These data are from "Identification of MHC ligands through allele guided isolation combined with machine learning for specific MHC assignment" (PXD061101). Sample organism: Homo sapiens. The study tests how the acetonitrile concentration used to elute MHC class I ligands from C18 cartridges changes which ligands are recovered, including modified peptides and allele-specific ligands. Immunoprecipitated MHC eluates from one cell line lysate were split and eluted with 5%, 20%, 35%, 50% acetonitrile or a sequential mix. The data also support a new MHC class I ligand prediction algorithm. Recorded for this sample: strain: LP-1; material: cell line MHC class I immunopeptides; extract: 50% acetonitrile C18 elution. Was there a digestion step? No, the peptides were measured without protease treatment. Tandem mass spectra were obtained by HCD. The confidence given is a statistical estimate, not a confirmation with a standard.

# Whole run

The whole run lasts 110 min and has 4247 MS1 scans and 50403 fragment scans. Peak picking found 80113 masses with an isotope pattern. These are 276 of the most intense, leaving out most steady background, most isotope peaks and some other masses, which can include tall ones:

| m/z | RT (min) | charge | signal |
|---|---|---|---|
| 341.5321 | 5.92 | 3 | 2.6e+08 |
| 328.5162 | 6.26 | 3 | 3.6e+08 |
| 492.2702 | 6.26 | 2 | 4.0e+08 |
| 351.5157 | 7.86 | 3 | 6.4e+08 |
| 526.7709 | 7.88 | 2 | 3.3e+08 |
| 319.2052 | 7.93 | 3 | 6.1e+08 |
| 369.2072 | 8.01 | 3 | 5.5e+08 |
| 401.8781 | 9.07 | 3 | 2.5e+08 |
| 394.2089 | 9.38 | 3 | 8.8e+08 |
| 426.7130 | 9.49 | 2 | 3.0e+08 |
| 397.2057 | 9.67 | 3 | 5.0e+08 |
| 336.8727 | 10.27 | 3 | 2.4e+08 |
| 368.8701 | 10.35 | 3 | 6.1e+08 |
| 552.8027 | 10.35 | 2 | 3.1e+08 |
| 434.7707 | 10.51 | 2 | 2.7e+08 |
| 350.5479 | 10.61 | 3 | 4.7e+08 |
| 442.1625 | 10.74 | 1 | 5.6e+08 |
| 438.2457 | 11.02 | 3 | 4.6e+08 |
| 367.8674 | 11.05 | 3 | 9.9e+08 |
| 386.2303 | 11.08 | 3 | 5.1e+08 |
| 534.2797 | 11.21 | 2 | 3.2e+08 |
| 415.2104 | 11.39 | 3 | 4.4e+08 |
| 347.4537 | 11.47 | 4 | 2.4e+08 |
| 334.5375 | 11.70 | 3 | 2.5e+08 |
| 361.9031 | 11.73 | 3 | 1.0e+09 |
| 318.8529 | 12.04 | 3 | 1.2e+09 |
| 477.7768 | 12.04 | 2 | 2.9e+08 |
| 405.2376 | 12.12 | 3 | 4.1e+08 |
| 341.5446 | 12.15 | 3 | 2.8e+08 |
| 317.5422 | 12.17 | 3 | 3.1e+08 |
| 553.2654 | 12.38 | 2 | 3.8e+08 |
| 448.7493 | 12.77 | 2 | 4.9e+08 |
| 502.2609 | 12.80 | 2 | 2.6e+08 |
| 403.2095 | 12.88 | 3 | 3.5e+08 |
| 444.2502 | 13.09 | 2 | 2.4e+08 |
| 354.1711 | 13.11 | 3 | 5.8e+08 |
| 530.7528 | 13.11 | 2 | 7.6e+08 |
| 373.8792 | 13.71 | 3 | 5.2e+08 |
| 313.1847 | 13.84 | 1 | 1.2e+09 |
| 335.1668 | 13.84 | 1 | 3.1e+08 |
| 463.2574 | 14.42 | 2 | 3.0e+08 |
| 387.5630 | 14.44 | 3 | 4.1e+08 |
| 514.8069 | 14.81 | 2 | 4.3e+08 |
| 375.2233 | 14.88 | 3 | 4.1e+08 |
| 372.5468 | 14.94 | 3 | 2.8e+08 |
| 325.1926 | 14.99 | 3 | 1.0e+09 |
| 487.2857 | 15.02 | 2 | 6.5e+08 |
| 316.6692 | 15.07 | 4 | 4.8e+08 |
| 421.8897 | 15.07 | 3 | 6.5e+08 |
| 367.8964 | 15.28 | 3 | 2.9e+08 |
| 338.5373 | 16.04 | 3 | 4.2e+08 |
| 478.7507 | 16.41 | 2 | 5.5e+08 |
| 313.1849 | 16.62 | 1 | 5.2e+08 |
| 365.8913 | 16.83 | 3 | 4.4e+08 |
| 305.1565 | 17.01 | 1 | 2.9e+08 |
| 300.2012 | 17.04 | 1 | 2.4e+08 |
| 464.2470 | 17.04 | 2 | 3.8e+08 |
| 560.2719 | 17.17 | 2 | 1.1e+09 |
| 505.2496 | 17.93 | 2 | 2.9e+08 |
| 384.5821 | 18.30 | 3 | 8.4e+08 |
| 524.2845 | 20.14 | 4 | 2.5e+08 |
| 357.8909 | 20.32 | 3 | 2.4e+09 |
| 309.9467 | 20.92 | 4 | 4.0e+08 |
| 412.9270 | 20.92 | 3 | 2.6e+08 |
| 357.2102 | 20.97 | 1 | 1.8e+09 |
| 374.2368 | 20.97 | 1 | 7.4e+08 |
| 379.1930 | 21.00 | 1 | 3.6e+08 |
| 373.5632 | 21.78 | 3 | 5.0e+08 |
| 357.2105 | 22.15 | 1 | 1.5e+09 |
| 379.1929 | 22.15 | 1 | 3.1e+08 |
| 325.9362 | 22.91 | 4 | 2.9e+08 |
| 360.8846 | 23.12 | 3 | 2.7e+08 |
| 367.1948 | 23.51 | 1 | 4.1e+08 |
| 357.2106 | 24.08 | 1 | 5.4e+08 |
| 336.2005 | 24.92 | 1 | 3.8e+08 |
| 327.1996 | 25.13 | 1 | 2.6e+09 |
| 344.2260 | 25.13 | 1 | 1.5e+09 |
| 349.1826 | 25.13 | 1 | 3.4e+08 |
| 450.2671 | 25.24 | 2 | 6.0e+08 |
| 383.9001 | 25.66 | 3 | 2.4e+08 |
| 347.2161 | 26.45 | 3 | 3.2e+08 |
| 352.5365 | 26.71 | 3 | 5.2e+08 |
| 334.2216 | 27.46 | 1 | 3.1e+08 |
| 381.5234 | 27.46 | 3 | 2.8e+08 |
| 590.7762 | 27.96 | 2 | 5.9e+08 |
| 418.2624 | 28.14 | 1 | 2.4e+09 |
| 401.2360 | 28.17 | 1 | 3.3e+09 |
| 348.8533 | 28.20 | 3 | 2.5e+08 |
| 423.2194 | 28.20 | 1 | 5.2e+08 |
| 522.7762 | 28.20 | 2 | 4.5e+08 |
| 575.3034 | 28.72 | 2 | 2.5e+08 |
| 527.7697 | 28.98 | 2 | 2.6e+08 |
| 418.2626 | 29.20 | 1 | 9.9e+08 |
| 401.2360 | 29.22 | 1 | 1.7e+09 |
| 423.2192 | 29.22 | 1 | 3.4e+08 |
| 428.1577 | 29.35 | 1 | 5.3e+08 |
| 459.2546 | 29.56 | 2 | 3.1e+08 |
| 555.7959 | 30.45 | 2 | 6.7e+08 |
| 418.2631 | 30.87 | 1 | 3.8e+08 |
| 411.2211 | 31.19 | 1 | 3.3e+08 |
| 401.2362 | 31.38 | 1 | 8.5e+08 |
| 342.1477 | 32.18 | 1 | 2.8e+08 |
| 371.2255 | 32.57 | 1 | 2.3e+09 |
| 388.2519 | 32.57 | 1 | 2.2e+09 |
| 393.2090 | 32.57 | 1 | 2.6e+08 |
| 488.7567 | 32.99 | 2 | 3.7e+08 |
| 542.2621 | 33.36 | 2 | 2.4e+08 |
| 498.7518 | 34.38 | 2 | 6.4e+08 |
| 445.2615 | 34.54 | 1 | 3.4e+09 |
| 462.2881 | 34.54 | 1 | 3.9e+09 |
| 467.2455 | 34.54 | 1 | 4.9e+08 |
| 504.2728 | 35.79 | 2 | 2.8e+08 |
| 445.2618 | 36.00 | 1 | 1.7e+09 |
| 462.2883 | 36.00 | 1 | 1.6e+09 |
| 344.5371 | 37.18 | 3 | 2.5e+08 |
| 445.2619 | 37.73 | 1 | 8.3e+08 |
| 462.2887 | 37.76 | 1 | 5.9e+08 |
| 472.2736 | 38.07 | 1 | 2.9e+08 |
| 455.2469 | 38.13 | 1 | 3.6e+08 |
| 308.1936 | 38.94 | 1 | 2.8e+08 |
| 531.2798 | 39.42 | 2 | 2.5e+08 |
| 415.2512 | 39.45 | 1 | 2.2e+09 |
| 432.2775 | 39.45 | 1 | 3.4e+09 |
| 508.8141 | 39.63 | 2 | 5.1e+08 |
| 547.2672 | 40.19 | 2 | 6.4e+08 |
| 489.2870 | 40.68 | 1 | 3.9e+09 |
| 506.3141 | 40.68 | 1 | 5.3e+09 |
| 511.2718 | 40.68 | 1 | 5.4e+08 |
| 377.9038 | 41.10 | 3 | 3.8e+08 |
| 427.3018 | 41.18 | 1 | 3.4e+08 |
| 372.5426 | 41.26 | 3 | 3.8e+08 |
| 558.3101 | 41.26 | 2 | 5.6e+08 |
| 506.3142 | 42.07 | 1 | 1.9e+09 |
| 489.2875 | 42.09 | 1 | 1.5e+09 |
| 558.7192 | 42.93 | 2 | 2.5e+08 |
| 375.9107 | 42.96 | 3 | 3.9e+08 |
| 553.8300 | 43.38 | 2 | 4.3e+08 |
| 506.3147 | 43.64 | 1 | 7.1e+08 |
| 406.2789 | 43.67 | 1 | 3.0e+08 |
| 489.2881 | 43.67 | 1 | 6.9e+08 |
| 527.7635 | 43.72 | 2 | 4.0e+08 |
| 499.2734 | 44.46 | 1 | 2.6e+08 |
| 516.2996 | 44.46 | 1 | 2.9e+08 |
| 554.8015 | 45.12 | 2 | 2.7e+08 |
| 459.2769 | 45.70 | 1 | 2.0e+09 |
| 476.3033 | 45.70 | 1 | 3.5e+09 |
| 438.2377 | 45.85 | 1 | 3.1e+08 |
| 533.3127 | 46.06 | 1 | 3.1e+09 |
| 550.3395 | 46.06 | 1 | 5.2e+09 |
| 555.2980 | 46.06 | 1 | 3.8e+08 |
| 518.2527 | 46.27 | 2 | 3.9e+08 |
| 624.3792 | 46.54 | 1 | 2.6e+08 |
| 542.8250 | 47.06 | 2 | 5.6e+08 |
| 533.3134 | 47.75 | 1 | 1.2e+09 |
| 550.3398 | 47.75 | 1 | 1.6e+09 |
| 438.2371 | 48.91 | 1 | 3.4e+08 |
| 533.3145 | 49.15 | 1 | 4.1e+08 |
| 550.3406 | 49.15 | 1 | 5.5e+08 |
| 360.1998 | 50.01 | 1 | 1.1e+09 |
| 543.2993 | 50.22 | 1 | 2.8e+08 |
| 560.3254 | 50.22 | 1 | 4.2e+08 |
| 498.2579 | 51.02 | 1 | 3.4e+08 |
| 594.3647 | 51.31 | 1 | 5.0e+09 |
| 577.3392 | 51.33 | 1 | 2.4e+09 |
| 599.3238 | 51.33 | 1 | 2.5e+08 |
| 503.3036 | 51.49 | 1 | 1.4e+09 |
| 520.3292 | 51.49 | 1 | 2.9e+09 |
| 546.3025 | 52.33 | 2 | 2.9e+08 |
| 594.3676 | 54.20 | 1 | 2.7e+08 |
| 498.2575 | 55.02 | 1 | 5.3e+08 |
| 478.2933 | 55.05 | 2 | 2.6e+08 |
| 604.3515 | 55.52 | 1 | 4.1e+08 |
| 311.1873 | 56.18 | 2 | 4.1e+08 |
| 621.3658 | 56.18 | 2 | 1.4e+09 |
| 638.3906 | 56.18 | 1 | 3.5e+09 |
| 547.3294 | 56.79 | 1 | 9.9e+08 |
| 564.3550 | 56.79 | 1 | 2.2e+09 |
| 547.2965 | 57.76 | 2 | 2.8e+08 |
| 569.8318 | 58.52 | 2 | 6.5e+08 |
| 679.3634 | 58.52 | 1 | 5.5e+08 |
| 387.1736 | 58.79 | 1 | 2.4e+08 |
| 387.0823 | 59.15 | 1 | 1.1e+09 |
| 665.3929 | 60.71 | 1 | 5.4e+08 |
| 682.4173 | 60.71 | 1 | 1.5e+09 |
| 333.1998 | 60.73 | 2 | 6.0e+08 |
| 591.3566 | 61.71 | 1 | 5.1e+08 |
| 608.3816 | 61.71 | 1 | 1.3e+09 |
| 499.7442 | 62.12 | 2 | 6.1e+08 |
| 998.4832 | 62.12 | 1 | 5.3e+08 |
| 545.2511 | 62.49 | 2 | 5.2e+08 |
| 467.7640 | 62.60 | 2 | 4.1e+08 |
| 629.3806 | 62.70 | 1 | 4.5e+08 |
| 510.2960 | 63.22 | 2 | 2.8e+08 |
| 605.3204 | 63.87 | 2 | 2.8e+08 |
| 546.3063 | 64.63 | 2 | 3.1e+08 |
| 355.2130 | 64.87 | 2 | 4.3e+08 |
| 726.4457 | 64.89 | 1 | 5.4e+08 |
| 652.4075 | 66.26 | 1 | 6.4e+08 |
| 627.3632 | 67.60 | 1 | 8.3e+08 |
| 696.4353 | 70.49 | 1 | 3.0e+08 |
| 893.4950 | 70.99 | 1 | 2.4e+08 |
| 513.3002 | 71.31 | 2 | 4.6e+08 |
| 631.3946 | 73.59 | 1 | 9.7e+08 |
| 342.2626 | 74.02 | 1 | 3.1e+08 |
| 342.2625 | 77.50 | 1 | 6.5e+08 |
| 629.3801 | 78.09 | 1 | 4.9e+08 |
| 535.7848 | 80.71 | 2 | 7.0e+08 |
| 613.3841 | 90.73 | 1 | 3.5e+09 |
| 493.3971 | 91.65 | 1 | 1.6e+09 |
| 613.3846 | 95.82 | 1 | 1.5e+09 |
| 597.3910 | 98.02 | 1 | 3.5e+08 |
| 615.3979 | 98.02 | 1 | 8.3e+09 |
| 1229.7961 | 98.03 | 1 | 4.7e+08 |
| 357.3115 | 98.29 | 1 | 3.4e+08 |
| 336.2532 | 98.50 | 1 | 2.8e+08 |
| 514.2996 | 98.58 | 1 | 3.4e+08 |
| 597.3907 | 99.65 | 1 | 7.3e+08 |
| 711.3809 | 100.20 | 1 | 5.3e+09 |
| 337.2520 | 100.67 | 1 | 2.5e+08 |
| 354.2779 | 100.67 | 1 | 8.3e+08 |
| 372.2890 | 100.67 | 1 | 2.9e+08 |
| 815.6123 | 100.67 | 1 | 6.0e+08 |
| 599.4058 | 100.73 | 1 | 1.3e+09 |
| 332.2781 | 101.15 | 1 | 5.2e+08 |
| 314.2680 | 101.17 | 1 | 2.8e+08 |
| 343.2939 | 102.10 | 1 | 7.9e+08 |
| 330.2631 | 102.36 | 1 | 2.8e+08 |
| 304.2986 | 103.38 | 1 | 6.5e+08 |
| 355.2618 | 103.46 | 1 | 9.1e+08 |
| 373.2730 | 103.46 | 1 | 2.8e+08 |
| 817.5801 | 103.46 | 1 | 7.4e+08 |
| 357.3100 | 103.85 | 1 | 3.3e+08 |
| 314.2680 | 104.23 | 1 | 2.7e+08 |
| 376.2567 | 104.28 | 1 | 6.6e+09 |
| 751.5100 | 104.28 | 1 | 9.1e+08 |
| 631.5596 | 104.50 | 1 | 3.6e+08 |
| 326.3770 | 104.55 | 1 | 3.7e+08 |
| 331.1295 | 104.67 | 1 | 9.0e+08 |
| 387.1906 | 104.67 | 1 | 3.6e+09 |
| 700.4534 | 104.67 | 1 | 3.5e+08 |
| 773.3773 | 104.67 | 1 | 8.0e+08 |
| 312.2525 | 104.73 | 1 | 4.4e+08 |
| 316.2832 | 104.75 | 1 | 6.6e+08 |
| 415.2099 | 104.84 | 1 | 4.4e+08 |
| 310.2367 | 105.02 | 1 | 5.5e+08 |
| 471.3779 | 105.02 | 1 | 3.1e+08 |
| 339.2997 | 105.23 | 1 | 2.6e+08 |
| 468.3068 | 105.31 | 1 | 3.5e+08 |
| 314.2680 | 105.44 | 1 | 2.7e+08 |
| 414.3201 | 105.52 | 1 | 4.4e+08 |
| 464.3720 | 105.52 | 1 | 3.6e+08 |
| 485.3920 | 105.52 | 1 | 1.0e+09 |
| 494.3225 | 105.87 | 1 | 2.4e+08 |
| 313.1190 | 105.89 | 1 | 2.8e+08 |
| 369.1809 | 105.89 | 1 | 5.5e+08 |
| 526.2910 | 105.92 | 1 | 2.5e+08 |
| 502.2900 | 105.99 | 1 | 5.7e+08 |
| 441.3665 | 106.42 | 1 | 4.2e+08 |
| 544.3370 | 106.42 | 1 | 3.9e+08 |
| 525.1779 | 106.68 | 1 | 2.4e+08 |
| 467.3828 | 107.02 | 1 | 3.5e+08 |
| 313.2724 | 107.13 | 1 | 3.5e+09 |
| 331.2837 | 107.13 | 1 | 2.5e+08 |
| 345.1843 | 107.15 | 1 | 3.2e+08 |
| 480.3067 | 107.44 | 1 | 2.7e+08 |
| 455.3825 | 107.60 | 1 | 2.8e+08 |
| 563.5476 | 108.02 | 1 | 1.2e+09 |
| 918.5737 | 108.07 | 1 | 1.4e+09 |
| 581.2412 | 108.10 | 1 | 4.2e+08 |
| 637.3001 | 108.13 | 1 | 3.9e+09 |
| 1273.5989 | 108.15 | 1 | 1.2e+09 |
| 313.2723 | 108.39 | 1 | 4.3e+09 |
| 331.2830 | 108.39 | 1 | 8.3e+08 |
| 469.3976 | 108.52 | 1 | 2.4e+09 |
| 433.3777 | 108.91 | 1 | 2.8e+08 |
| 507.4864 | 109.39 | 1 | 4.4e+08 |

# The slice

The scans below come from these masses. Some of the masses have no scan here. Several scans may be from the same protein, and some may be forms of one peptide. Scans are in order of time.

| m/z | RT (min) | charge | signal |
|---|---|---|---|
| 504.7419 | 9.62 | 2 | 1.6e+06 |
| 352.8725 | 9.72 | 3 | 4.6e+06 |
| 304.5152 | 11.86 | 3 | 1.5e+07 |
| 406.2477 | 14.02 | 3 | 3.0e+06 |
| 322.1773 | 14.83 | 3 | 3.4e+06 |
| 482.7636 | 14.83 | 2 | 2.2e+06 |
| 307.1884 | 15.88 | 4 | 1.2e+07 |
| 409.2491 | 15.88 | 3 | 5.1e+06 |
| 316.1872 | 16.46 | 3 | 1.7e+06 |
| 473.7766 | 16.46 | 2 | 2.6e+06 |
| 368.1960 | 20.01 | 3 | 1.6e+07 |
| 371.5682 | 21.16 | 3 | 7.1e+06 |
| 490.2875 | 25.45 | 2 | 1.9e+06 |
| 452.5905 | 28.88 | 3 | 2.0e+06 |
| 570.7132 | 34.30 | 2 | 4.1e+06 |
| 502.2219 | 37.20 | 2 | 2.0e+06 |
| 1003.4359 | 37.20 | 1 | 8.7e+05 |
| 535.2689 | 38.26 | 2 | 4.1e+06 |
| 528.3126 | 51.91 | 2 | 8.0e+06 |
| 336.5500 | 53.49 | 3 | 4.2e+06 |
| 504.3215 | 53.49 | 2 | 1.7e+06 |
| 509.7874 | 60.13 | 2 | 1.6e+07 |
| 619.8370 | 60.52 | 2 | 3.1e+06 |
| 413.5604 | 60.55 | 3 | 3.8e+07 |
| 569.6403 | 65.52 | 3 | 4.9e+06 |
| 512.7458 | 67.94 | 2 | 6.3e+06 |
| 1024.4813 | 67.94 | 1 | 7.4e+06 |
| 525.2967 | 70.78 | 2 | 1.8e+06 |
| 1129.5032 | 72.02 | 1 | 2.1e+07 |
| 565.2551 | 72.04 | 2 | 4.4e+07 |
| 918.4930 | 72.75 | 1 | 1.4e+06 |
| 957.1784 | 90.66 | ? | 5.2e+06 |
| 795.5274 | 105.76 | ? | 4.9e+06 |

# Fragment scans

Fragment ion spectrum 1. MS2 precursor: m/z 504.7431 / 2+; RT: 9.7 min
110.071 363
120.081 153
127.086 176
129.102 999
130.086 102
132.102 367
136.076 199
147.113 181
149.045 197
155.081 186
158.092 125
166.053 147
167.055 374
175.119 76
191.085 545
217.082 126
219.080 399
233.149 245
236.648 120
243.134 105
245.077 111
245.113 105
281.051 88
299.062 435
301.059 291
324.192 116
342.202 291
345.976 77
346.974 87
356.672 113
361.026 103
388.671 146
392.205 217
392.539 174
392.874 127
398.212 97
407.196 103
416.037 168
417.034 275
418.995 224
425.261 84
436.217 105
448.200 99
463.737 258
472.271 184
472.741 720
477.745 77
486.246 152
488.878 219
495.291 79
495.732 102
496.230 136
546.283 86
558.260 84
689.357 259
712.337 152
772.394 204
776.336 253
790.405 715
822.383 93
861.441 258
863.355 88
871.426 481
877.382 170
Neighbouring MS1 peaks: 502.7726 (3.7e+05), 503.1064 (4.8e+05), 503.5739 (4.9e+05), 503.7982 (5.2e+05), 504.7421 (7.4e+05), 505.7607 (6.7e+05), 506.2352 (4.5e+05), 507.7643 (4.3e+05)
Ions assigned:
y1	132.102
b2-CH4SO	155.081
a2	191.085
b2	219.080
y2	233.149
b7^2	388.671
precursor-CH4SO^2	472.741
precursor-H2O^2	495.732
precursor-NH3^2	496.230
y6	689.357
b7-CH4SO	712.337
y7-H2O	772.394
b7	776.336
y7	790.405
y8	861.441
b8	877.382
Peptide matches:
1. M[Oxidation]ATNRADTL	firm
Source protein: 26S proteasome regulatory subunit 6B (PSMC4, P43686)

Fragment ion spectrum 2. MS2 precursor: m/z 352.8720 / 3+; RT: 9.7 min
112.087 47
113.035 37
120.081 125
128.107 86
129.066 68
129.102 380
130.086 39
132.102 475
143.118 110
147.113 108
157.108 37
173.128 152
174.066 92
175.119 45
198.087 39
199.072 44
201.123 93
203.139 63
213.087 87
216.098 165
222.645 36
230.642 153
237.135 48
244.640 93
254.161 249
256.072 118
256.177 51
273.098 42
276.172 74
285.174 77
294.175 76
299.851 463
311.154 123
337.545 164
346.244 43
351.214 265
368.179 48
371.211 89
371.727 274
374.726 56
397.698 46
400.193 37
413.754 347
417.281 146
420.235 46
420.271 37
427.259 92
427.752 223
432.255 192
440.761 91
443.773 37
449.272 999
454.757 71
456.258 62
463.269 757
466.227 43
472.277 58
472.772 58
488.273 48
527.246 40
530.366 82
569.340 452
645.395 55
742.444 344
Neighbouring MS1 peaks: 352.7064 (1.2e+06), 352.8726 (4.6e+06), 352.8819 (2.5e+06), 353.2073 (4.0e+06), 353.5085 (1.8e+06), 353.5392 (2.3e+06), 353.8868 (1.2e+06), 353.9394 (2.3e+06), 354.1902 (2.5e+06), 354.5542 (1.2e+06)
Ions assigned:
y1-H2O	129.102
y1-NH3	130.086
y1	147.113
a2	173.128
b2	201.123
y3	346.244
y7^2	371.727
y4	417.281
y8-NH3^2	420.235
b5	527.246
y5	530.366
y6	645.395
y7	742.444
Peptide matches:
1. VTNPDIAAKK	firm
Source protein: Small subunit processome component 20 homolog (UTP20, O75691)

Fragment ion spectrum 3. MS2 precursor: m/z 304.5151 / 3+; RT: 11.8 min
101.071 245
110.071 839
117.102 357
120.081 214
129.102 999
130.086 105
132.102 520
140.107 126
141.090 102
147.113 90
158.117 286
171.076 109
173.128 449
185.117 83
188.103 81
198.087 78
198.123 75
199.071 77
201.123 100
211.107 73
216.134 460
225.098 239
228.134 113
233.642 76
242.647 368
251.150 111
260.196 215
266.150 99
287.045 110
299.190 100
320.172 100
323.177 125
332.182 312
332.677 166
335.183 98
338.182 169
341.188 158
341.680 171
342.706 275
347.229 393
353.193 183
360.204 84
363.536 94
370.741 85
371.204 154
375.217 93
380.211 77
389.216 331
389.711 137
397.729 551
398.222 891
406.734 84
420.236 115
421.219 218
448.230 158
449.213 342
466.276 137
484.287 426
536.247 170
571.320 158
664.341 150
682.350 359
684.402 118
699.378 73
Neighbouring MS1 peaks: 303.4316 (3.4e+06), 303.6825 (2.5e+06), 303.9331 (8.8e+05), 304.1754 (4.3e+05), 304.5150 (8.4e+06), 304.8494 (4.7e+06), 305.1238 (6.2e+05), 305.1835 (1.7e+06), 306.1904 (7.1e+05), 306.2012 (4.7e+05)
Ions assigned:
Imm-Q	101.071
Imm-H	110.071
y1	132.102
b2-NH3	211.107
b2	228.134
y4-H2O^2	233.642
y4^2	242.647
y2	260.196
y5^2	299.190
internal-SLH-H2O	320.172
internal-HSK-H2O	335.183
internal-SLH	338.182
y6^2	342.706
y3	347.229
internal-HSK	353.193
y7-H2O^2	397.729
y7-NH3^2	398.222
y7^2	406.734
y4-H2O	466.276
y4	484.287
y6	684.402
Peptide matches:
1. VQSLHSKL	tentative
2. NLLSHSKI	tentative
Source protein: Kinectin (KTN1, Q86UP2), if the peptide is right

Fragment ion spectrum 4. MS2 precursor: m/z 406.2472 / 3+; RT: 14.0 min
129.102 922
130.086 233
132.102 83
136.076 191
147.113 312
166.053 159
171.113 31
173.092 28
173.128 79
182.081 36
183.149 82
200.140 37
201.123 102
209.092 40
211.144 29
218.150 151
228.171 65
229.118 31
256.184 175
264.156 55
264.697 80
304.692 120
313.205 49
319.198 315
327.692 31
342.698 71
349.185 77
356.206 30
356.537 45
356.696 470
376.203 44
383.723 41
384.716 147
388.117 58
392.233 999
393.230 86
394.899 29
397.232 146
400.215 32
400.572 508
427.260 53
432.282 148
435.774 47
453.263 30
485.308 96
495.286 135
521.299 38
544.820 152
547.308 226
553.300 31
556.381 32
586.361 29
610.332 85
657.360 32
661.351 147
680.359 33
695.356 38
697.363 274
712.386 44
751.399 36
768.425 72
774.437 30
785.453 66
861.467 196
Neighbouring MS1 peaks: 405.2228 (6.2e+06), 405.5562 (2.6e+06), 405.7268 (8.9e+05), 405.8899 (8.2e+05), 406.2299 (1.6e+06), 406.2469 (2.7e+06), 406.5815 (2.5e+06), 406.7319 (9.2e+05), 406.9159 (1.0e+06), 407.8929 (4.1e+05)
Ions assigned:
y1-H2O	129.102
y1-NH3	130.086
y1	147.113
y2-H2O	200.140
y2-NH3	201.123
b2-NH3	211.144
y2	218.150
b2	228.171
y3	319.198
b7-NH3^2	384.716
b7^2	393.230
precursor-NH3^3	400.572
y4	432.282
y9^2	495.286
y10^2	544.820
y5	547.308
b5	556.381
y6	661.351
b7-NH3	768.425
y7	774.437
b7	785.453
y8	861.467
Peptide matches:
1. KVKSLNDITAK	firm
Source protein: ATP synthase peripheral stalk subunit OSCP, mitochondrial (ATP5PO, P48047)

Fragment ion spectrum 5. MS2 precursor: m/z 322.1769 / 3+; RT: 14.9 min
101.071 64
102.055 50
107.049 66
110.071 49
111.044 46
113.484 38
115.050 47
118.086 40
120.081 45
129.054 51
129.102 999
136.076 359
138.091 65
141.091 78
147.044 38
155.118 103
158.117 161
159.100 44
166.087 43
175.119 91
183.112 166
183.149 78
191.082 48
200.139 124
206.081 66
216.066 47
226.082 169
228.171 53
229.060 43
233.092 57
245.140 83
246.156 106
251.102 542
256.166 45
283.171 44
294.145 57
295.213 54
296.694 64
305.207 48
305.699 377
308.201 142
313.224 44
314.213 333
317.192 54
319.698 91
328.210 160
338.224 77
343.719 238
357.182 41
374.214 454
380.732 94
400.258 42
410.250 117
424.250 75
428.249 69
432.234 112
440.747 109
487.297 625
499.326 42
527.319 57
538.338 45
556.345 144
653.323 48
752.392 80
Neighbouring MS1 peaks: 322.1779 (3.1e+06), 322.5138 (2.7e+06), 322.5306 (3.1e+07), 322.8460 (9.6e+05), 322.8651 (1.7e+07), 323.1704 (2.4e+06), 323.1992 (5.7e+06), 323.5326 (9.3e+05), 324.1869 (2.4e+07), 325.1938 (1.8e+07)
Ions assigned:
Imm-Y	136.076
y3^2	159.100
y1	175.119
y2	246.156
a2	251.102
y6^2	308.201
internal-AKL	313.224
y3	317.192
y7^2	343.719
y4	374.214
y5	487.297
Peptide matches:
1. DYAKLGAAR	firm
Source protein: Small subunit processome component 20 homolog (UTP20, O75691)

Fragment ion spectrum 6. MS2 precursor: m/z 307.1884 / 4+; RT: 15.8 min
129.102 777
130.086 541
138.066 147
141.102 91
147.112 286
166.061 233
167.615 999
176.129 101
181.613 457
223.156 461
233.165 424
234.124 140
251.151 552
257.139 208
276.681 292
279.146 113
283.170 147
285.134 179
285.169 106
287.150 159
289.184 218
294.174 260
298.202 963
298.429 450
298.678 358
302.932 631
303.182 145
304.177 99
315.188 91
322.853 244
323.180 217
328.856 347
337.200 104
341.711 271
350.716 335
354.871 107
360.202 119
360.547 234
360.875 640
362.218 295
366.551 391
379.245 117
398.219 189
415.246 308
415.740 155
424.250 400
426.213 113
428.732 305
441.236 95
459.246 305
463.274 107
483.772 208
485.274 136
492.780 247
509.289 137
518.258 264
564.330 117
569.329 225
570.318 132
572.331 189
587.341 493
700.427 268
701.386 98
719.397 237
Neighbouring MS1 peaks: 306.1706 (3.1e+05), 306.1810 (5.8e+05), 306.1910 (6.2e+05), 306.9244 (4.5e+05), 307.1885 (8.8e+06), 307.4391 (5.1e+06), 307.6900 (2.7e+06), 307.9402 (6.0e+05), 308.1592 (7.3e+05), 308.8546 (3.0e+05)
Ions assigned:
y1-H2O	129.102
y1-NH3	130.086
y1	147.112
b3-NH3^2	181.613
y6^3	283.170
y4^2	294.174
precursor-NH3^4	302.932
precursor-NH3^4 M+1	303.182
y7^3	328.856
y5^2	350.716
b8^3	360.547
b3-NH3	362.218
y8^3	366.551
b3	379.245
internal-LHF	398.219
y6-NH3^2	415.740
y6^2	424.250
internal-FRH	441.236
b7-NH3^2	463.274
y7^2	492.780
b4-NH3	509.289
internal-FIFR	564.330
y4-H2O	569.329
y4-NH3	570.318
y4	587.341
y5	700.427
Peptide matches:
1. KLHFIFRHK	firm
Source protein: Calnexin (CANX, P27824) (or a close relative)

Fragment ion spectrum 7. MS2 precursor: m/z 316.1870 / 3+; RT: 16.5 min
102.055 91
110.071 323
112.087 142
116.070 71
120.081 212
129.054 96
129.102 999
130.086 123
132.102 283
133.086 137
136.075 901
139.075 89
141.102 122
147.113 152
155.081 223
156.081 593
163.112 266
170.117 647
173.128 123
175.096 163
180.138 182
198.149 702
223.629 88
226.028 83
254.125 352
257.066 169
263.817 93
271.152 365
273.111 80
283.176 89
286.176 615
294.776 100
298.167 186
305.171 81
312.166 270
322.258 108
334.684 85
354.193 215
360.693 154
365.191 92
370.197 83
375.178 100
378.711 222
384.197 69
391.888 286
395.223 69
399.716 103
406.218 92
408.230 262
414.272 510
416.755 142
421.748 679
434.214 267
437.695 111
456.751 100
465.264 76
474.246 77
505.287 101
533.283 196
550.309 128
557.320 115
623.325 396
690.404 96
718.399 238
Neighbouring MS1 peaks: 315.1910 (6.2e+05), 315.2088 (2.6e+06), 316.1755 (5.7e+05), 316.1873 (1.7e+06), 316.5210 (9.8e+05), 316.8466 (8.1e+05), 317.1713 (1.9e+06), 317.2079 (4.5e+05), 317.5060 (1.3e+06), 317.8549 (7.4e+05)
Ions assigned:
Imm-R-NH3	112.087
y1	132.102
Imm-Y	136.075
b2-NH3	254.125
b2	271.152
internal-KPG	283.176
y3	286.176
b7-NH3^2	399.716
a3	406.218
b7^2	408.230
y4	414.272
y7^2	416.755
b3	434.214
a4	505.287
b4	533.283
Peptide matches:
1. NRYVKPGL	firm
Source protein: Ankyrin repeat domain-containing protein 49 (ANKRD49, Q8WVL7)

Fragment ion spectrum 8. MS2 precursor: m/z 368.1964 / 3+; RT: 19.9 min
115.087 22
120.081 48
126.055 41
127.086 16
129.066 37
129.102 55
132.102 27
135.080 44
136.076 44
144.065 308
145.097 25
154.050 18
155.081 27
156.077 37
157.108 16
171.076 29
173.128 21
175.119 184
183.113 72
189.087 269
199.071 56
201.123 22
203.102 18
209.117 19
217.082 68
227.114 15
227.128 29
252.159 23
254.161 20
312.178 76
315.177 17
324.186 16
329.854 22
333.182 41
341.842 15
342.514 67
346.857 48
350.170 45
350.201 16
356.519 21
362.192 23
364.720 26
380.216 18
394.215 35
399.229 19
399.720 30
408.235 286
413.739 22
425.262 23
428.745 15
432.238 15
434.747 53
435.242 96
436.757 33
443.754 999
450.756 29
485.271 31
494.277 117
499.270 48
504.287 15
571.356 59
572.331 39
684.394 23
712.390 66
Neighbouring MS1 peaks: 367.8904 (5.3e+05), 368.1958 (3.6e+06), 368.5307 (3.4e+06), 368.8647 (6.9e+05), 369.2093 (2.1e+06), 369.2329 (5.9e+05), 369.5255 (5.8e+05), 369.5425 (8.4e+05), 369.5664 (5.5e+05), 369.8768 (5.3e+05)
Ions assigned:
Imm-F	120.081
y1-H2O	157.108
y1	175.119
a2	189.087
b2-H2O	199.071
b2	217.082
y2	312.178
internal-ASR	315.177
y8^3	329.854
precursor-H2O^3	362.192
y5^2	364.720
y6-H2O^2	399.229
y6-NH3^2	399.720
y6^2	408.235
y3	425.262
y7-H2O^2	434.747
y7-NH3^2	435.242
y7^2	443.754
y8-H2O^2	485.271
y8^2	494.277
y4	572.331
Peptide matches:
1. DTASRFLHR	firm
Source protein: Multiple epidermal growth factor-like domains protein 8 (MEGF8, Q7Z7M0)

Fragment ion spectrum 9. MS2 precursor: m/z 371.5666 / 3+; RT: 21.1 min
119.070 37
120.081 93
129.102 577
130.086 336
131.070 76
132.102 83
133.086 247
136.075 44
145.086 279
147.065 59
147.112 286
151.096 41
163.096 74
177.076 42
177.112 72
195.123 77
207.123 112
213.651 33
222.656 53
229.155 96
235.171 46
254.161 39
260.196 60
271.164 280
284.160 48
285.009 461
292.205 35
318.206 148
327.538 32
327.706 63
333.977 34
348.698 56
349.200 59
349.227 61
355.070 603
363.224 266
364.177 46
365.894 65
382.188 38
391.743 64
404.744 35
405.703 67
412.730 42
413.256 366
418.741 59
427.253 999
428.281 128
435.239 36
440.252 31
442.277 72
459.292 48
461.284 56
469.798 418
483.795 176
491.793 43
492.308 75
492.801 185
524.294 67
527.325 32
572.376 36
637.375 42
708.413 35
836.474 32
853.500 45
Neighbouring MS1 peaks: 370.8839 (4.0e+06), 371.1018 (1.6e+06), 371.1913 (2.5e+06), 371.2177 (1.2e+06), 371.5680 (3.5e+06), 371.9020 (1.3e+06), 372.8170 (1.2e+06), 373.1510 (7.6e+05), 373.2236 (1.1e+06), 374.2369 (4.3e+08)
Ions assigned:
y1-H2O	129.102
y1-NH3	130.086
y1	147.112
b3^2	213.651
y2	260.196
b4^2	271.164
b5^2	327.706
b6^2	363.224
precursor-NH3^3	365.894
b7-NH3^2	418.741
b7^2	427.253
y4	459.292
b8^2	483.795
b4-NH3	524.294
y5	572.376
b5-NH3	637.375
b6-NH3	708.413
b7-NH3	836.474
b7	853.500
Peptide matches:
1. RIRDLAQLK	firm
Source protein: Signal transducer and activator of transcription 6 (STAT6, P42226)

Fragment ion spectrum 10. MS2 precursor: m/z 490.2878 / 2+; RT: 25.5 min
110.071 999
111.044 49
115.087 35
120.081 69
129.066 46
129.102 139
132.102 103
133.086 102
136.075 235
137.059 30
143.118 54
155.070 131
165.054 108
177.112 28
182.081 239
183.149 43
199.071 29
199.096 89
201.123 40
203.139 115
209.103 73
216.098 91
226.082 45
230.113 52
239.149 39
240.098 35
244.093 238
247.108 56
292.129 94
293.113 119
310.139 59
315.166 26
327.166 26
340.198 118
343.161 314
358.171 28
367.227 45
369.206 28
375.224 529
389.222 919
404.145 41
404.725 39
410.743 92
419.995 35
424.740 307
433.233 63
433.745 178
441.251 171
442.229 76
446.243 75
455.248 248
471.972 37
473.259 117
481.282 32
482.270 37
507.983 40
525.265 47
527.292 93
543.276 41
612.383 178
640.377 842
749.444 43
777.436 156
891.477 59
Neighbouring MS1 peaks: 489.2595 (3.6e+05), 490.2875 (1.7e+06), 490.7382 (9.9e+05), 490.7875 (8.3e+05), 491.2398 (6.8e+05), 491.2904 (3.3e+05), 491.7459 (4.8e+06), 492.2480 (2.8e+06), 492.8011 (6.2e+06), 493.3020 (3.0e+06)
Ions assigned:
Imm-H	110.071
y1	132.102
a2	143.118
y2	203.139
internal-HA	209.103
y3	340.198
b7^2	389.222
b8^2	424.740
precursor-H2O^2	481.282
b5	527.292
a6	612.383
b6	640.377
a7	749.444
b7	777.436
Peptide matches:
1. AVREAIHAL	good
Source protein: Telomere length regulation protein TEL2 homolog (TELO2, Q9Y4R8)

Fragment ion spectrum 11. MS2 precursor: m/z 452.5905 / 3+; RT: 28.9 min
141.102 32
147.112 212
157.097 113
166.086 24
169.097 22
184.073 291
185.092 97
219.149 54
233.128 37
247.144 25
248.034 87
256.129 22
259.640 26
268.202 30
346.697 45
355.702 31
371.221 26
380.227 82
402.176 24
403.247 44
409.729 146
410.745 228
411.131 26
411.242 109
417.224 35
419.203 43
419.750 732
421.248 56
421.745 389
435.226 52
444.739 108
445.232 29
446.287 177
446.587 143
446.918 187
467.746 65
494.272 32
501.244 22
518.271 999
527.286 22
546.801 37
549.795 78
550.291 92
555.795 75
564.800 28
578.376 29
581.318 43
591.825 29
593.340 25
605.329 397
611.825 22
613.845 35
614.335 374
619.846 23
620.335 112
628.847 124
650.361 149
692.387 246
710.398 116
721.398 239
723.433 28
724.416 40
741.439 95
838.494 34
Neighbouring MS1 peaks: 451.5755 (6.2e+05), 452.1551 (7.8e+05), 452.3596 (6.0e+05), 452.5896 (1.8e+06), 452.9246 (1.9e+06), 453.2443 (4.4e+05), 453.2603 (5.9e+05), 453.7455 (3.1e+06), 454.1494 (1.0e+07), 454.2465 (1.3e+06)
Ions assigned:
y1	147.112
a2	219.149
b2	247.144
b4^2	259.640
y5^2	371.221
b3	403.247
internal-PYR	417.224
internal-FRD	419.203
y6^2	419.750
precursor-H2O^3	446.587
precursor-NH3^3	446.918
b7^2	467.746
b4-NH3	501.244
b4	518.271
y8-NH3^2	546.801
y4	578.376
b9^2	605.329
y9-H2O^2	619.846
y9-NH3^2	620.335
y9^2	628.847
internal-PYRFK	692.387
y5-NH3	724.416
y5	741.439
y6	838.494
Peptide matches:
1. VFRDPYRFKK	firm
Source protein: Large ribosomal subunit protein uL2 (RPL8, P62917)
Apparently also in the isolation window: SPAGVRTAF [z=2] - y1 166.086, b2 185.092, b3 256.129, y4 494.272, y5 593.340, y6 650.361, y7 721.398

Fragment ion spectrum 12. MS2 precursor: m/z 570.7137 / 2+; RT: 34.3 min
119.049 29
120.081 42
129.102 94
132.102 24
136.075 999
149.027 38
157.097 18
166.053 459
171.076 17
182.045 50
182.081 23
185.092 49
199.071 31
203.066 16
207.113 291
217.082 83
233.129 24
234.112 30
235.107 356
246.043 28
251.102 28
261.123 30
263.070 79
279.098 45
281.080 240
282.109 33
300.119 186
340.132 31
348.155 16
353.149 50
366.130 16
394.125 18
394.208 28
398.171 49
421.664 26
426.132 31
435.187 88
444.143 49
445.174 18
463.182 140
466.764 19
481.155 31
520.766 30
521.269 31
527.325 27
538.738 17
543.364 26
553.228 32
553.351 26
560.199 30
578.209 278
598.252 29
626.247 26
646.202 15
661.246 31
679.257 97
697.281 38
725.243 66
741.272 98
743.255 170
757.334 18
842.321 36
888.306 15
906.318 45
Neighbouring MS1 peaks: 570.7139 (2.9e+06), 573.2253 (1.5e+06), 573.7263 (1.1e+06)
Ions assigned:
Imm-Y	136.075
internal-PS-CO	157.097
y1	166.053
internal-PS	185.092
internal-SD	203.066
a2	207.113
y2-CH4SO	217.082
internal-YP-CO	233.129
b2	235.107
internal-DY-CO	251.102
internal-YP	261.123
y2-H2O	263.070
internal-DY	279.098
y2	281.080
internal-PSD-H2O	282.109
internal-PSD	300.119
internal-YPS	348.155
internal-SDY	366.130
internal-DYD	394.125
b3	398.171
y3-H2O	426.132
y3	444.143
internal-YPSD	463.182
internal-SDYD	481.155
internal-PSDYD	578.209
y5	646.202
y6-CH4SO	679.257
b6	697.281
y6-H2O	725.243
y6	743.255
y7-CH4SO	842.321
y7-H2O	888.306
y7	906.318
Peptide matches:
1. YAYPSDYDM[Oxidation]	firm
Source protein: Eukaryotic translation initiation factor 3 subunit L (EIF3L, Q9Y262)

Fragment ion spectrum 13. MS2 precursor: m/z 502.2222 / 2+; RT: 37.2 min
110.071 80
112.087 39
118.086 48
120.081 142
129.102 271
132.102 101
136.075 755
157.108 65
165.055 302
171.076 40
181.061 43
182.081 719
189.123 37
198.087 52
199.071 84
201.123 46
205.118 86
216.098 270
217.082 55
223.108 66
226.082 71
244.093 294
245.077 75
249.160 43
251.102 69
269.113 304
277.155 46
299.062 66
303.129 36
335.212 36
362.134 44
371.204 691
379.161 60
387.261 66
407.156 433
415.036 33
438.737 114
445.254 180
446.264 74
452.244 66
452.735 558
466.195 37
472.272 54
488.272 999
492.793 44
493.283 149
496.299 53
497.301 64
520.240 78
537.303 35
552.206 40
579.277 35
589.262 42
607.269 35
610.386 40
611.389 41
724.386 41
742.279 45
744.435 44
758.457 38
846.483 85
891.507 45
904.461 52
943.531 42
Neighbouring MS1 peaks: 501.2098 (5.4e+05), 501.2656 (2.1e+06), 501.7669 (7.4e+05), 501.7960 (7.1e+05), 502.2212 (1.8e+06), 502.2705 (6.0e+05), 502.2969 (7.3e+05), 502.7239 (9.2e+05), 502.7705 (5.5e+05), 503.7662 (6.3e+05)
Ions assigned:
Imm-Y	136.075
y1	182.081
a2	216.098
b2-H2O	226.082
b2	244.093
y2-H2O	251.102
y2	269.113
internal-SQS	303.129
a3	379.161
b3	407.156
y4-H2O	466.195
b4	520.240
y5-H2O	579.277
b5-H2O	589.262
b5	607.269
Peptide matches:
1. NEYLSQSY	good
Source protein: Ras GTPase-activating-like protein IQGAP1 (IQGAP1, P46940)

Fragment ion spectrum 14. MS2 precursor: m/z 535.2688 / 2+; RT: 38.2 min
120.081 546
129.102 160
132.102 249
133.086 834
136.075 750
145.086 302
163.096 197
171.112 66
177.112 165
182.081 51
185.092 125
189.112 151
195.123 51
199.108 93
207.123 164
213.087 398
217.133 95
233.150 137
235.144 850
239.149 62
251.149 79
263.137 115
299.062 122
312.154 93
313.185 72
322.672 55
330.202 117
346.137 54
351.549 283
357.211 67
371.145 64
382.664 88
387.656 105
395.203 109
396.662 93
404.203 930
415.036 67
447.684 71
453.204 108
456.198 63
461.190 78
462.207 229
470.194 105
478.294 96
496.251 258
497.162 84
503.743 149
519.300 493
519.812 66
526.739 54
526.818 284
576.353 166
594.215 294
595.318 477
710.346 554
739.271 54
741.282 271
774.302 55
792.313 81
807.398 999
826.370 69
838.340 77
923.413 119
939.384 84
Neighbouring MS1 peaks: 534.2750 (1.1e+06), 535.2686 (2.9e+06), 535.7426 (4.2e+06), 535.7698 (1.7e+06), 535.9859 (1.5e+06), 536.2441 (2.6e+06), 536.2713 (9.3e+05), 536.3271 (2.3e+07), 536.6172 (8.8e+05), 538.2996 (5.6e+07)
Ions assigned:
Imm-Y	136.075
y1	182.081
a2	235.144
b2	263.137
internal-VPD	312.154
y3	395.203
y7^2	404.203
y4	496.251
y5	595.318
y6	710.346
y7	807.398
Peptide matches:
1. YVPDVTGRY	firm
Source protein: Filamin-A (FLNA, P21333)

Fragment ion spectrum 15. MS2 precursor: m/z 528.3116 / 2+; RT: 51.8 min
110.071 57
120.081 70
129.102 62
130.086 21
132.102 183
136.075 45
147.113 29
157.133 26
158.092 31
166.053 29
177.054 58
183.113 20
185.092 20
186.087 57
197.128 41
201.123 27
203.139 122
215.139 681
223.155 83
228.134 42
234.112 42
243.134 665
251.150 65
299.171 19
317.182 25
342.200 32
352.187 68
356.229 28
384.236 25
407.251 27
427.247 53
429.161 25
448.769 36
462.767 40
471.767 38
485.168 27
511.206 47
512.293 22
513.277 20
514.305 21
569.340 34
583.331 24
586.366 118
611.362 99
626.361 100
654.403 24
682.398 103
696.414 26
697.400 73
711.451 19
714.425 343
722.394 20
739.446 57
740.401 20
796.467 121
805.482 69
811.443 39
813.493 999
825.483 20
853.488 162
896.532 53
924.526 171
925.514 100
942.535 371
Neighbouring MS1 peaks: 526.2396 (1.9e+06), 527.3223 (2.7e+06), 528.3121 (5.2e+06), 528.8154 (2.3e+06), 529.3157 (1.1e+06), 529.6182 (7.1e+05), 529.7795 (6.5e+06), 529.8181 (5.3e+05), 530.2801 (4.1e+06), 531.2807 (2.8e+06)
Ions assigned:
y1	132.102
internal-NA-CO	158.092
internal-NA	186.087
y2	203.139
a2	215.139
internal-VQ	228.134
b2	243.134
y3-H2O	299.171
y3	317.182
b3	342.200
internal-VQR	384.236
y7^2	407.251
b7^2	427.247
b8^2	462.767
y8^2	471.767
internal-QRLN	512.293
internal-EVQR	513.277
y5-NH3	569.340
y5	586.366
b5	626.361
y6-NH3	697.400
a6	711.451
y6	714.425
b6	739.446
y7-NH3	796.467
y7	813.493
b7	853.488
a8	896.532
b8	924.526
y8-NH3	925.514
y8	942.535
Peptide matches:
1. LEVQRLNAL	firm
Source protein: Eukaryotic elongation factor 2 kinase (EEF2K, O00418)

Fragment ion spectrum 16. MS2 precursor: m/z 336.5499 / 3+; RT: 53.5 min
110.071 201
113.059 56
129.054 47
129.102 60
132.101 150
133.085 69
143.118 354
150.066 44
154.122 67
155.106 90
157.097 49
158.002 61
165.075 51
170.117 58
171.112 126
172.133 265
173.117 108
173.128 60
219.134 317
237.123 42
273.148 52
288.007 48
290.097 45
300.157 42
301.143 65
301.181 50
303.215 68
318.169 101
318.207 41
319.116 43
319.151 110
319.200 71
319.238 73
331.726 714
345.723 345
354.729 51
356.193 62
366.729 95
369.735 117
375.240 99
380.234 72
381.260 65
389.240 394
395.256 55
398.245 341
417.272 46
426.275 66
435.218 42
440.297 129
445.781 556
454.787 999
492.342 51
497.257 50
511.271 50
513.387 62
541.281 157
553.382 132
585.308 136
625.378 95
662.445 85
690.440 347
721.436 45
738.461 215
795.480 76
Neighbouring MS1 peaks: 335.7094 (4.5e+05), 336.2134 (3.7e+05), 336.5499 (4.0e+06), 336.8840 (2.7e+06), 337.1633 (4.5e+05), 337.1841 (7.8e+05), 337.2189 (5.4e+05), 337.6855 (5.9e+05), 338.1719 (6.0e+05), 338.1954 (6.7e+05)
Ions assigned:
Imm-H	110.071
a2	129.102
y1	132.101
b2	157.097
y2	219.134
y3	356.193
y6^2	369.735
b7^2	395.256
y7-H2O^2	417.272
y7^2	426.275
internal-GLLR	440.297
y8-H2O^2	445.781
y8^2	454.787
y5	625.378
y6-NH3	721.436
y6	738.461
Peptide matches:
1. VGLLRLHSL	firm
Source protein: Eukaryotic translation initiation factor 3 subunit L (EIF3L, Q9Y262)

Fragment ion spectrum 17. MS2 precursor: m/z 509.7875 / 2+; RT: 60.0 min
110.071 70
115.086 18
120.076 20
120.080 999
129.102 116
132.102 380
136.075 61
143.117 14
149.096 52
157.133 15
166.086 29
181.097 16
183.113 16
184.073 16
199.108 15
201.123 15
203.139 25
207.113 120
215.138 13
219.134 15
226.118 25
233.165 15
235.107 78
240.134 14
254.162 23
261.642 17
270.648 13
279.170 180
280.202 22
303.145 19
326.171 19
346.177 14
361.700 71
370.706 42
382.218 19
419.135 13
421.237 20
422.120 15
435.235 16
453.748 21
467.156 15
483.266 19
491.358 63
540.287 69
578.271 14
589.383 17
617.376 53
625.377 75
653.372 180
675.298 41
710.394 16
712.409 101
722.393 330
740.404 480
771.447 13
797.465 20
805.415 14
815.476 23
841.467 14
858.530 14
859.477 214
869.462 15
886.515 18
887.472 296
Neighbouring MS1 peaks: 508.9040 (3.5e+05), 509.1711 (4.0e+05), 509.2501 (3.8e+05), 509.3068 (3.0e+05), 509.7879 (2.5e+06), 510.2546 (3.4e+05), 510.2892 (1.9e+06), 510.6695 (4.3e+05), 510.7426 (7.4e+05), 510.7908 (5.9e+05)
Ions assigned:
Imm-F	120.080
y1	132.102
internal-LS-H2O	183.113
internal-LS	201.123
internal-SF-CO	207.113
internal-PQ	226.118
internal-SF	235.107
b2	254.162
b5-H2O^2	261.642
b5^2	270.648
y2	279.170
b7-H2O^2	361.700
b7^2	370.706
b3	382.218
b8-H2O^2	435.235
b4	483.266
b5	540.287
a6	625.377
b6	653.372
a7	712.409
b7-H2O	722.393
b7	740.404
a8	859.477
b8-H2O	869.462
b8	887.472
Peptide matches:
1. RPQTGLSFL	firm
Source protein: 26S proteasome regulatory subunit 6B (PSMC4, P43686)

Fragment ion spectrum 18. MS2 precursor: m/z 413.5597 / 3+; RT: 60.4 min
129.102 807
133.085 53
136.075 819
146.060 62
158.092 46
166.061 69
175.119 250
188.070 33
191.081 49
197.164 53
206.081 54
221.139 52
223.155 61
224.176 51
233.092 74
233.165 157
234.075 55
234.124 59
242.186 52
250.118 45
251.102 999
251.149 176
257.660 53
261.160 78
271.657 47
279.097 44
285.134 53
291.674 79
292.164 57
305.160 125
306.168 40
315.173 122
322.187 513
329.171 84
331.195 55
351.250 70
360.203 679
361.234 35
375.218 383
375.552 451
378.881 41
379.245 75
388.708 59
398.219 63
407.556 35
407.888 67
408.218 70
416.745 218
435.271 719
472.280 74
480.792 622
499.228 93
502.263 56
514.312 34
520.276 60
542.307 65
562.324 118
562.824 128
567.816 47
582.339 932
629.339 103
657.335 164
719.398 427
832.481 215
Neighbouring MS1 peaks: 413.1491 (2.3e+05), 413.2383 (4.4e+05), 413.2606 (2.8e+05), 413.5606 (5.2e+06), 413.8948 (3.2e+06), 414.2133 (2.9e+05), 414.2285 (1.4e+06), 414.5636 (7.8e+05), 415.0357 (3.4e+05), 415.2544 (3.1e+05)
Ions assigned:
Imm-Y	136.075
y1-NH3	158.092
y1	175.119
internal-LH-CO	223.155
internal-FI-CO	233.165
internal-KL	242.186
a2	251.102
internal-LH	251.149
internal-FI	261.160
b2	279.097
internal-HF	285.134
y4^2	291.674
internal-YK	292.164
y2-NH3	305.160
y2	322.187
b5^2	329.171
y5^2	360.203
y8^3	375.218
y8^3 M+1	375.552
internal-KLH	379.245
internal-LHF	398.219
precursor-H2O^3	407.556
precursor-NH3^3	407.888
precursor-NH3^3 M+1	408.218
y6^2	416.745
y3	435.271
y7-NH3^2	472.280
y7^2	480.792
b4-H2O	502.263
b4	520.276
internal-YKLH	542.307
y8^2	562.324
y8^2 M+1	562.824
y4	582.339
a5	629.339
b5	657.335
y5	719.398
y6	832.481
Peptide matches:
1. DYKLHFIFR	firm
Source protein: Calnexin (CANX, P27824) (or a close relative)

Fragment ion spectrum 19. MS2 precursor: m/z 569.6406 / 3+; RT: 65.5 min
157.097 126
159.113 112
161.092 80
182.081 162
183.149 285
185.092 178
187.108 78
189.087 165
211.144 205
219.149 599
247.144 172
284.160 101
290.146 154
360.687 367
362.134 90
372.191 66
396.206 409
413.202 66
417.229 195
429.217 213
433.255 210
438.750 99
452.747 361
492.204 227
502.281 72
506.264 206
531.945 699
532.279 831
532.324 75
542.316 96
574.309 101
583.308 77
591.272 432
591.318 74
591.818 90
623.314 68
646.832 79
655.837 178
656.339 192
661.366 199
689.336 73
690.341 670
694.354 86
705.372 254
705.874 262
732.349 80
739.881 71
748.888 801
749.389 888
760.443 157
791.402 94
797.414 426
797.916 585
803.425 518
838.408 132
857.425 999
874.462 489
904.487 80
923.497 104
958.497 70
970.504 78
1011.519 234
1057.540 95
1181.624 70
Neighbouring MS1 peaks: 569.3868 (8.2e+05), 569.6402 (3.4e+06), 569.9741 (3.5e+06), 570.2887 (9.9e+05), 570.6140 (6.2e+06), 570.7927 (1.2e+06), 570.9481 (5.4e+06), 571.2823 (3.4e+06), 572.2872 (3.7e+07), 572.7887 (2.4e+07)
Ions assigned:
internal-PS-CO	157.097
internal-SV-CO	159.113
a2	183.149
internal-PS	185.092
internal-SV	187.108
b2	211.144
internal-PSV	284.160
y2	290.146
internal-PSVE	413.202
b8^2	417.229
y8-NH3^2	429.217
b9^2	452.747
y4	492.204
y9^2	506.264
y15^3	531.945
y15^3 M+1	532.279
b6	583.308
y5	591.272
y11^2	591.318
y11^2 M+1	591.818
y12-H2O^2	646.832
y12^2	655.837
y12^2 M+1	656.339
y6	690.341
y13^2	705.372
y13^2 M+1	705.874
y14-H2O^2	739.881
y14^2	748.888
y14^2 M+1	749.389
y15^2	797.414
y15^2 M+1	797.916
y7	803.425
y8	874.462
b9	904.487
y9	1011.519
y11	1181.624
Peptide matches:
1. LPSVEGLHAIVVSDRD	firm
Source protein: Ragulator complex protein LAMTOR3 (LAMTOR3, Q9UHA4)

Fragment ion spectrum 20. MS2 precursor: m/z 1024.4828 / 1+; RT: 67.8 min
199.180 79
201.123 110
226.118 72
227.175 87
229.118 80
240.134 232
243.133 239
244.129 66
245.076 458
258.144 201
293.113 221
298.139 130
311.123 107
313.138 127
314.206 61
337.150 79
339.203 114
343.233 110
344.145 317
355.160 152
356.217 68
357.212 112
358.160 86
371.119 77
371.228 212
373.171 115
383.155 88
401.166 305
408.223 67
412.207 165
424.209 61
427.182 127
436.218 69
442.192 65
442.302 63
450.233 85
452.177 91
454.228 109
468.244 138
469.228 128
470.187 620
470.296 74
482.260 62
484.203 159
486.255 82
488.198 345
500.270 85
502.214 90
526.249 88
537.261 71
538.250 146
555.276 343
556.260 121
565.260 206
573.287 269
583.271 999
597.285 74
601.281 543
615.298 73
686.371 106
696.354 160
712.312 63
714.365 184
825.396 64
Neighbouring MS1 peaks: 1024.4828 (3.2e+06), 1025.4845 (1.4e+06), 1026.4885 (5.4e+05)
Ions assigned:
internal-LI-CO	199.180
internal-SL	201.123
internal-VGS-H2O	226.118
internal-LI	227.175
internal-EV	229.118
internal-GSL-H2O	240.134
internal-IE	243.133
internal-VGS	244.129
b2	245.076
internal-GSL	258.144
y2-H2O	293.113
y2	311.123
internal-SLI	314.206
b3	344.145
internal-LIE	356.217
internal-VGSL	357.212
internal-GSLI	371.228
a4	373.171
b4-H2O	383.155
b4	401.166
y3	424.209
b5-H2O	470.187
b5	488.198
a6	573.287
b6-H2O	583.271
b6	601.281
a7	686.371
b7-H2O	696.354
b7	714.365
b8-H2O	825.396
Peptide matches:
1. DEVGSLIEY	firm
Source protein: Integrin alpha-6 (ITGA6, P23229)

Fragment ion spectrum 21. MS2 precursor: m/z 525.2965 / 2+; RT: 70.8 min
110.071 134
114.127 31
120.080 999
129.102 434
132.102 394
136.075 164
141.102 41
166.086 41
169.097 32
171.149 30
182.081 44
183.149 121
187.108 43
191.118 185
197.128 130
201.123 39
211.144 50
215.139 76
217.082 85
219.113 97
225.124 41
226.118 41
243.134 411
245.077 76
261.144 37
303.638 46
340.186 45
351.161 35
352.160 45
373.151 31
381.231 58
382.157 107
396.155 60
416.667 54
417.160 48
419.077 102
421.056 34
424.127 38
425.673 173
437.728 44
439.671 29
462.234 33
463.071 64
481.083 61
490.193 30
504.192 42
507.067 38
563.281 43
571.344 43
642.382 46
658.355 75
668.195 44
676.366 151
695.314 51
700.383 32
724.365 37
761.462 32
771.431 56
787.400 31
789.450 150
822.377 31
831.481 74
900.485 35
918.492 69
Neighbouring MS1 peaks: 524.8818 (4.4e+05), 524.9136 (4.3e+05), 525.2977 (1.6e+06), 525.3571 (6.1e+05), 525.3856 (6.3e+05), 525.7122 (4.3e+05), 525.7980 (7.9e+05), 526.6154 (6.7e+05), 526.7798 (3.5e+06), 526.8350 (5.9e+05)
Ions assigned:
Imm-F	120.080
y1	132.102
a2	191.118
internal-TL-H2O	197.128
internal-TL	215.139
b2	219.113
y2-H2O	243.134
y2	261.144
b4	462.234
b5	563.281
b6-H2O	658.355
b6	676.366
b7	789.450
y7	831.481
b8-H2O	900.485
b8	918.492
Peptide matches:
1. FADKTLLEL	firm
Source protein: Uridine-cytidine kinase-like 1 (UCKL1, Q9NWZ5)

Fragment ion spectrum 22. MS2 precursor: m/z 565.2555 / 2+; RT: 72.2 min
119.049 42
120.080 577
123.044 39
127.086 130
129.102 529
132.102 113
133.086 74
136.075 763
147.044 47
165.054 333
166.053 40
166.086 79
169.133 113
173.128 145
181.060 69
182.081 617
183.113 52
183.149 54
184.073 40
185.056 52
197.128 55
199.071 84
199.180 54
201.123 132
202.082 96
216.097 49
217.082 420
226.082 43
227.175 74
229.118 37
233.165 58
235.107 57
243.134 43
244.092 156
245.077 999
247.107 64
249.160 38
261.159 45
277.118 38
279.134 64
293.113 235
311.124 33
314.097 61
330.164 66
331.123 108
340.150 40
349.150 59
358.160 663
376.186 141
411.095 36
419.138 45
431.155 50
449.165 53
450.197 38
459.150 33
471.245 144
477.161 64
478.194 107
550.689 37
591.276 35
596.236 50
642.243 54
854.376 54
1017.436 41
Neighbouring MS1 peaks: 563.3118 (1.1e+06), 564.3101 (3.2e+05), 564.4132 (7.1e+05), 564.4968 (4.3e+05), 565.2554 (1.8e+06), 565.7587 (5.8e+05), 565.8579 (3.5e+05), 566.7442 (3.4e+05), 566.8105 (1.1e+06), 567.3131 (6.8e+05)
Ions assigned:
Imm-F	120.080
Imm-Y	136.075
y1	182.081
internal-SN-H2O	184.073
internal-LI-CO	199.180
internal-SN	202.082
internal-NE-CO	216.097
a2	217.082
internal-NE-H2O	226.082
internal-LI	227.175
internal-IF-CO	233.165
internal-FS	235.107
internal-EL	243.134
internal-NE	244.092
b2	245.077
internal-IF	261.159
y2-H2O	293.113
y2	311.124
a3	330.164
internal-SNE	331.123
b3-H2O	340.150
internal-FSN	349.150
b3	358.160
b4	471.245
internal-FSNE	478.194
y5-NH3	642.243
Peptide matches:
1. DELIFSNEY	firm
Source protein: Testin (TES, Q9UGI8)

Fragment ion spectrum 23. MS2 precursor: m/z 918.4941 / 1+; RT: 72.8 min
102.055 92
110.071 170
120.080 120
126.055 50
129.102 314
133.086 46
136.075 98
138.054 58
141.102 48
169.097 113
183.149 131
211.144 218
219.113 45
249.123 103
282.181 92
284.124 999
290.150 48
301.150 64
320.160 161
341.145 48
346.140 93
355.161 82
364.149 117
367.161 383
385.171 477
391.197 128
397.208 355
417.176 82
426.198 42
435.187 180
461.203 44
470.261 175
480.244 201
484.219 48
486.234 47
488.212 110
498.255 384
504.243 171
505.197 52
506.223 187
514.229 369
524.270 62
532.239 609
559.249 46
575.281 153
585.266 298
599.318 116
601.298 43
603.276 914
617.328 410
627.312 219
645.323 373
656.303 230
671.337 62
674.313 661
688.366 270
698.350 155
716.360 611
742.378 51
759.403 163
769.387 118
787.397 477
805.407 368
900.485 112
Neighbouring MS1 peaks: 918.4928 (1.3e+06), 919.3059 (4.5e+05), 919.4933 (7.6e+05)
Ions assigned:
Imm-F	120.080
a2	183.149
b2	211.144
b3	282.181
internal-PAD	284.124
internal-FAA	290.150
internal-TFA	320.160
internal-DTF-H2O	346.140
internal-DTF	364.149
internal-PADT	385.171
internal-TFAA	391.197
b4	397.208
internal-ADTF	435.187
a5	470.261
b5-H2O	480.244
b5	498.255
internal-PADTF	532.239
internal-PADTFA	603.276
a6	617.328
b6-H2O	627.312
b6	645.323
a7	688.366
b7-H2O	698.350
b7	716.360
a8	759.403
b8-H2O	769.387
b8	787.397
y8	805.407
precursor-H2O	900.485
Peptide matches:
1. IPADTFAAL	firm
Source protein: Ras GTPase-activating-like protein IQGAP1 (IQGAP1, P46940)

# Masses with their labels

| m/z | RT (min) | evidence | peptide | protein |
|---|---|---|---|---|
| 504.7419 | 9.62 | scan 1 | M[Oxidation]ATNRADTL | PSMC4 |
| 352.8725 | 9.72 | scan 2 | VTNPDIAAKK | UTP20 |
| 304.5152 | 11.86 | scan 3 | VQSLHSKL (uncertain) | KTN1, if the peptide is right |
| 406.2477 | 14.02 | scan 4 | KVKSLNDITAK | ATP5PO |
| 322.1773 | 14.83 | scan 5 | DYAKLGAAR | UTP20 |
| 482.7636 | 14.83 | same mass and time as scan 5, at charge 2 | DYAKLGAAR | UTP20 |
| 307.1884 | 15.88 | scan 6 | KLHFIFRHK | CANX (or a close relative) |
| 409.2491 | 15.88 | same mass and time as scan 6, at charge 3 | KLHFIFRHK | CANX (or a close relative) |
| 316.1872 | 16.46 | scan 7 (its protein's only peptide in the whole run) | NRYVKPGL | ANKRD49 (rests on one peptide) |
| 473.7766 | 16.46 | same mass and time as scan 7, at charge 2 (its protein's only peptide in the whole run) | NRYVKPGL | ANKRD49 (rests on one peptide) |
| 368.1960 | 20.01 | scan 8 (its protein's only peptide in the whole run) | DTASRFLHR | MEGF8 (rests on one peptide) |
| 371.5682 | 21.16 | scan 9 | RIRDLAQLK | STAT6 |
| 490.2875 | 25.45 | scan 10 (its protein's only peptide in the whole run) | AVREAIHAL | TELO2 (rests on one peptide) |
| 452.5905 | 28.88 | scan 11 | VFRDPYRFKK | RPL8 |
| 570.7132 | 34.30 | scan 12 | YAYPSDYDM[Oxidation] | EIF3L |
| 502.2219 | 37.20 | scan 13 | NEYLSQSY | IQGAP1 |
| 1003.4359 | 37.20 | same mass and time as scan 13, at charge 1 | NEYLSQSY | IQGAP1 |
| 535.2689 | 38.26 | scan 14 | YVPDVTGRY | FLNA |
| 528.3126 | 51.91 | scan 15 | LEVQRLNAL | EEF2K |
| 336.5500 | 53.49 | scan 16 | VGLLRLHSL | EIF3L |
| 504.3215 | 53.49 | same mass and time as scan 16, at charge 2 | VGLLRLHSL | EIF3L |
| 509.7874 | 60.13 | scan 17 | RPQTGLSFL | PSMC4 |
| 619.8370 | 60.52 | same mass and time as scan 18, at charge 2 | DYKLHFIFR | CANX (or a close relative) |
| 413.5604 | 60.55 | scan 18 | DYKLHFIFR | CANX (or a close relative) |
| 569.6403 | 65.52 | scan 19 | LPSVEGLHAIVVSDRD | LAMTOR3 |
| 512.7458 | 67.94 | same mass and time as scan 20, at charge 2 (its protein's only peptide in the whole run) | DEVGSLIEY | ITGA6 (rests on one peptide) |
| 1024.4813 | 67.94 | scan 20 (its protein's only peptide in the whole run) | DEVGSLIEY | ITGA6 (rests on one peptide) |
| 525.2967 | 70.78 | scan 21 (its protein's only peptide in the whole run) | FADKTLLEL | UCKL1 (rests on one peptide) |
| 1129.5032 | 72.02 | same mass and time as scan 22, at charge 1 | DELIFSNEY | TES |
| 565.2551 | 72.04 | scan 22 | DELIFSNEY | TES |
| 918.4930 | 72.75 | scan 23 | IPADTFAAL | IQGAP1 |
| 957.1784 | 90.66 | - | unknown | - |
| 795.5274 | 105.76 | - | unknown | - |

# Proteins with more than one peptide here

- Scans 1 and 17: 2 peptides of 26S proteasome regulatory subunit 6B (PSMC4, P43686). These scans cover residues 22-30 and 309-317 of its 418 residues.
- Scans 2 and 5: 2 peptides of Small subunit processome component 20 homolog (UTP20, O75691). These scans cover residues 2165-2173 and 2736-2745 of its 2785 residues.
- Scans 6 and 18: 2 peptides of Calnexin (CANX, P27824). These scans cover residues 197-207 of its 592 residues. Each could also come from a close relative.
- Scans 12 and 16: 2 peptides of Eukaryotic translation initiation factor 3 subunit L (EIF3L, Q9Y262). These scans cover residues 17-25 and 275-283 of its 564 residues.
- Scans 13 and 23: 2 peptides of Ras GTPase-activating-like protein IQGAP1 (IQGAP1, P46940). These scans cover residues 232-240 and 1252-1259 of its 1657 residues.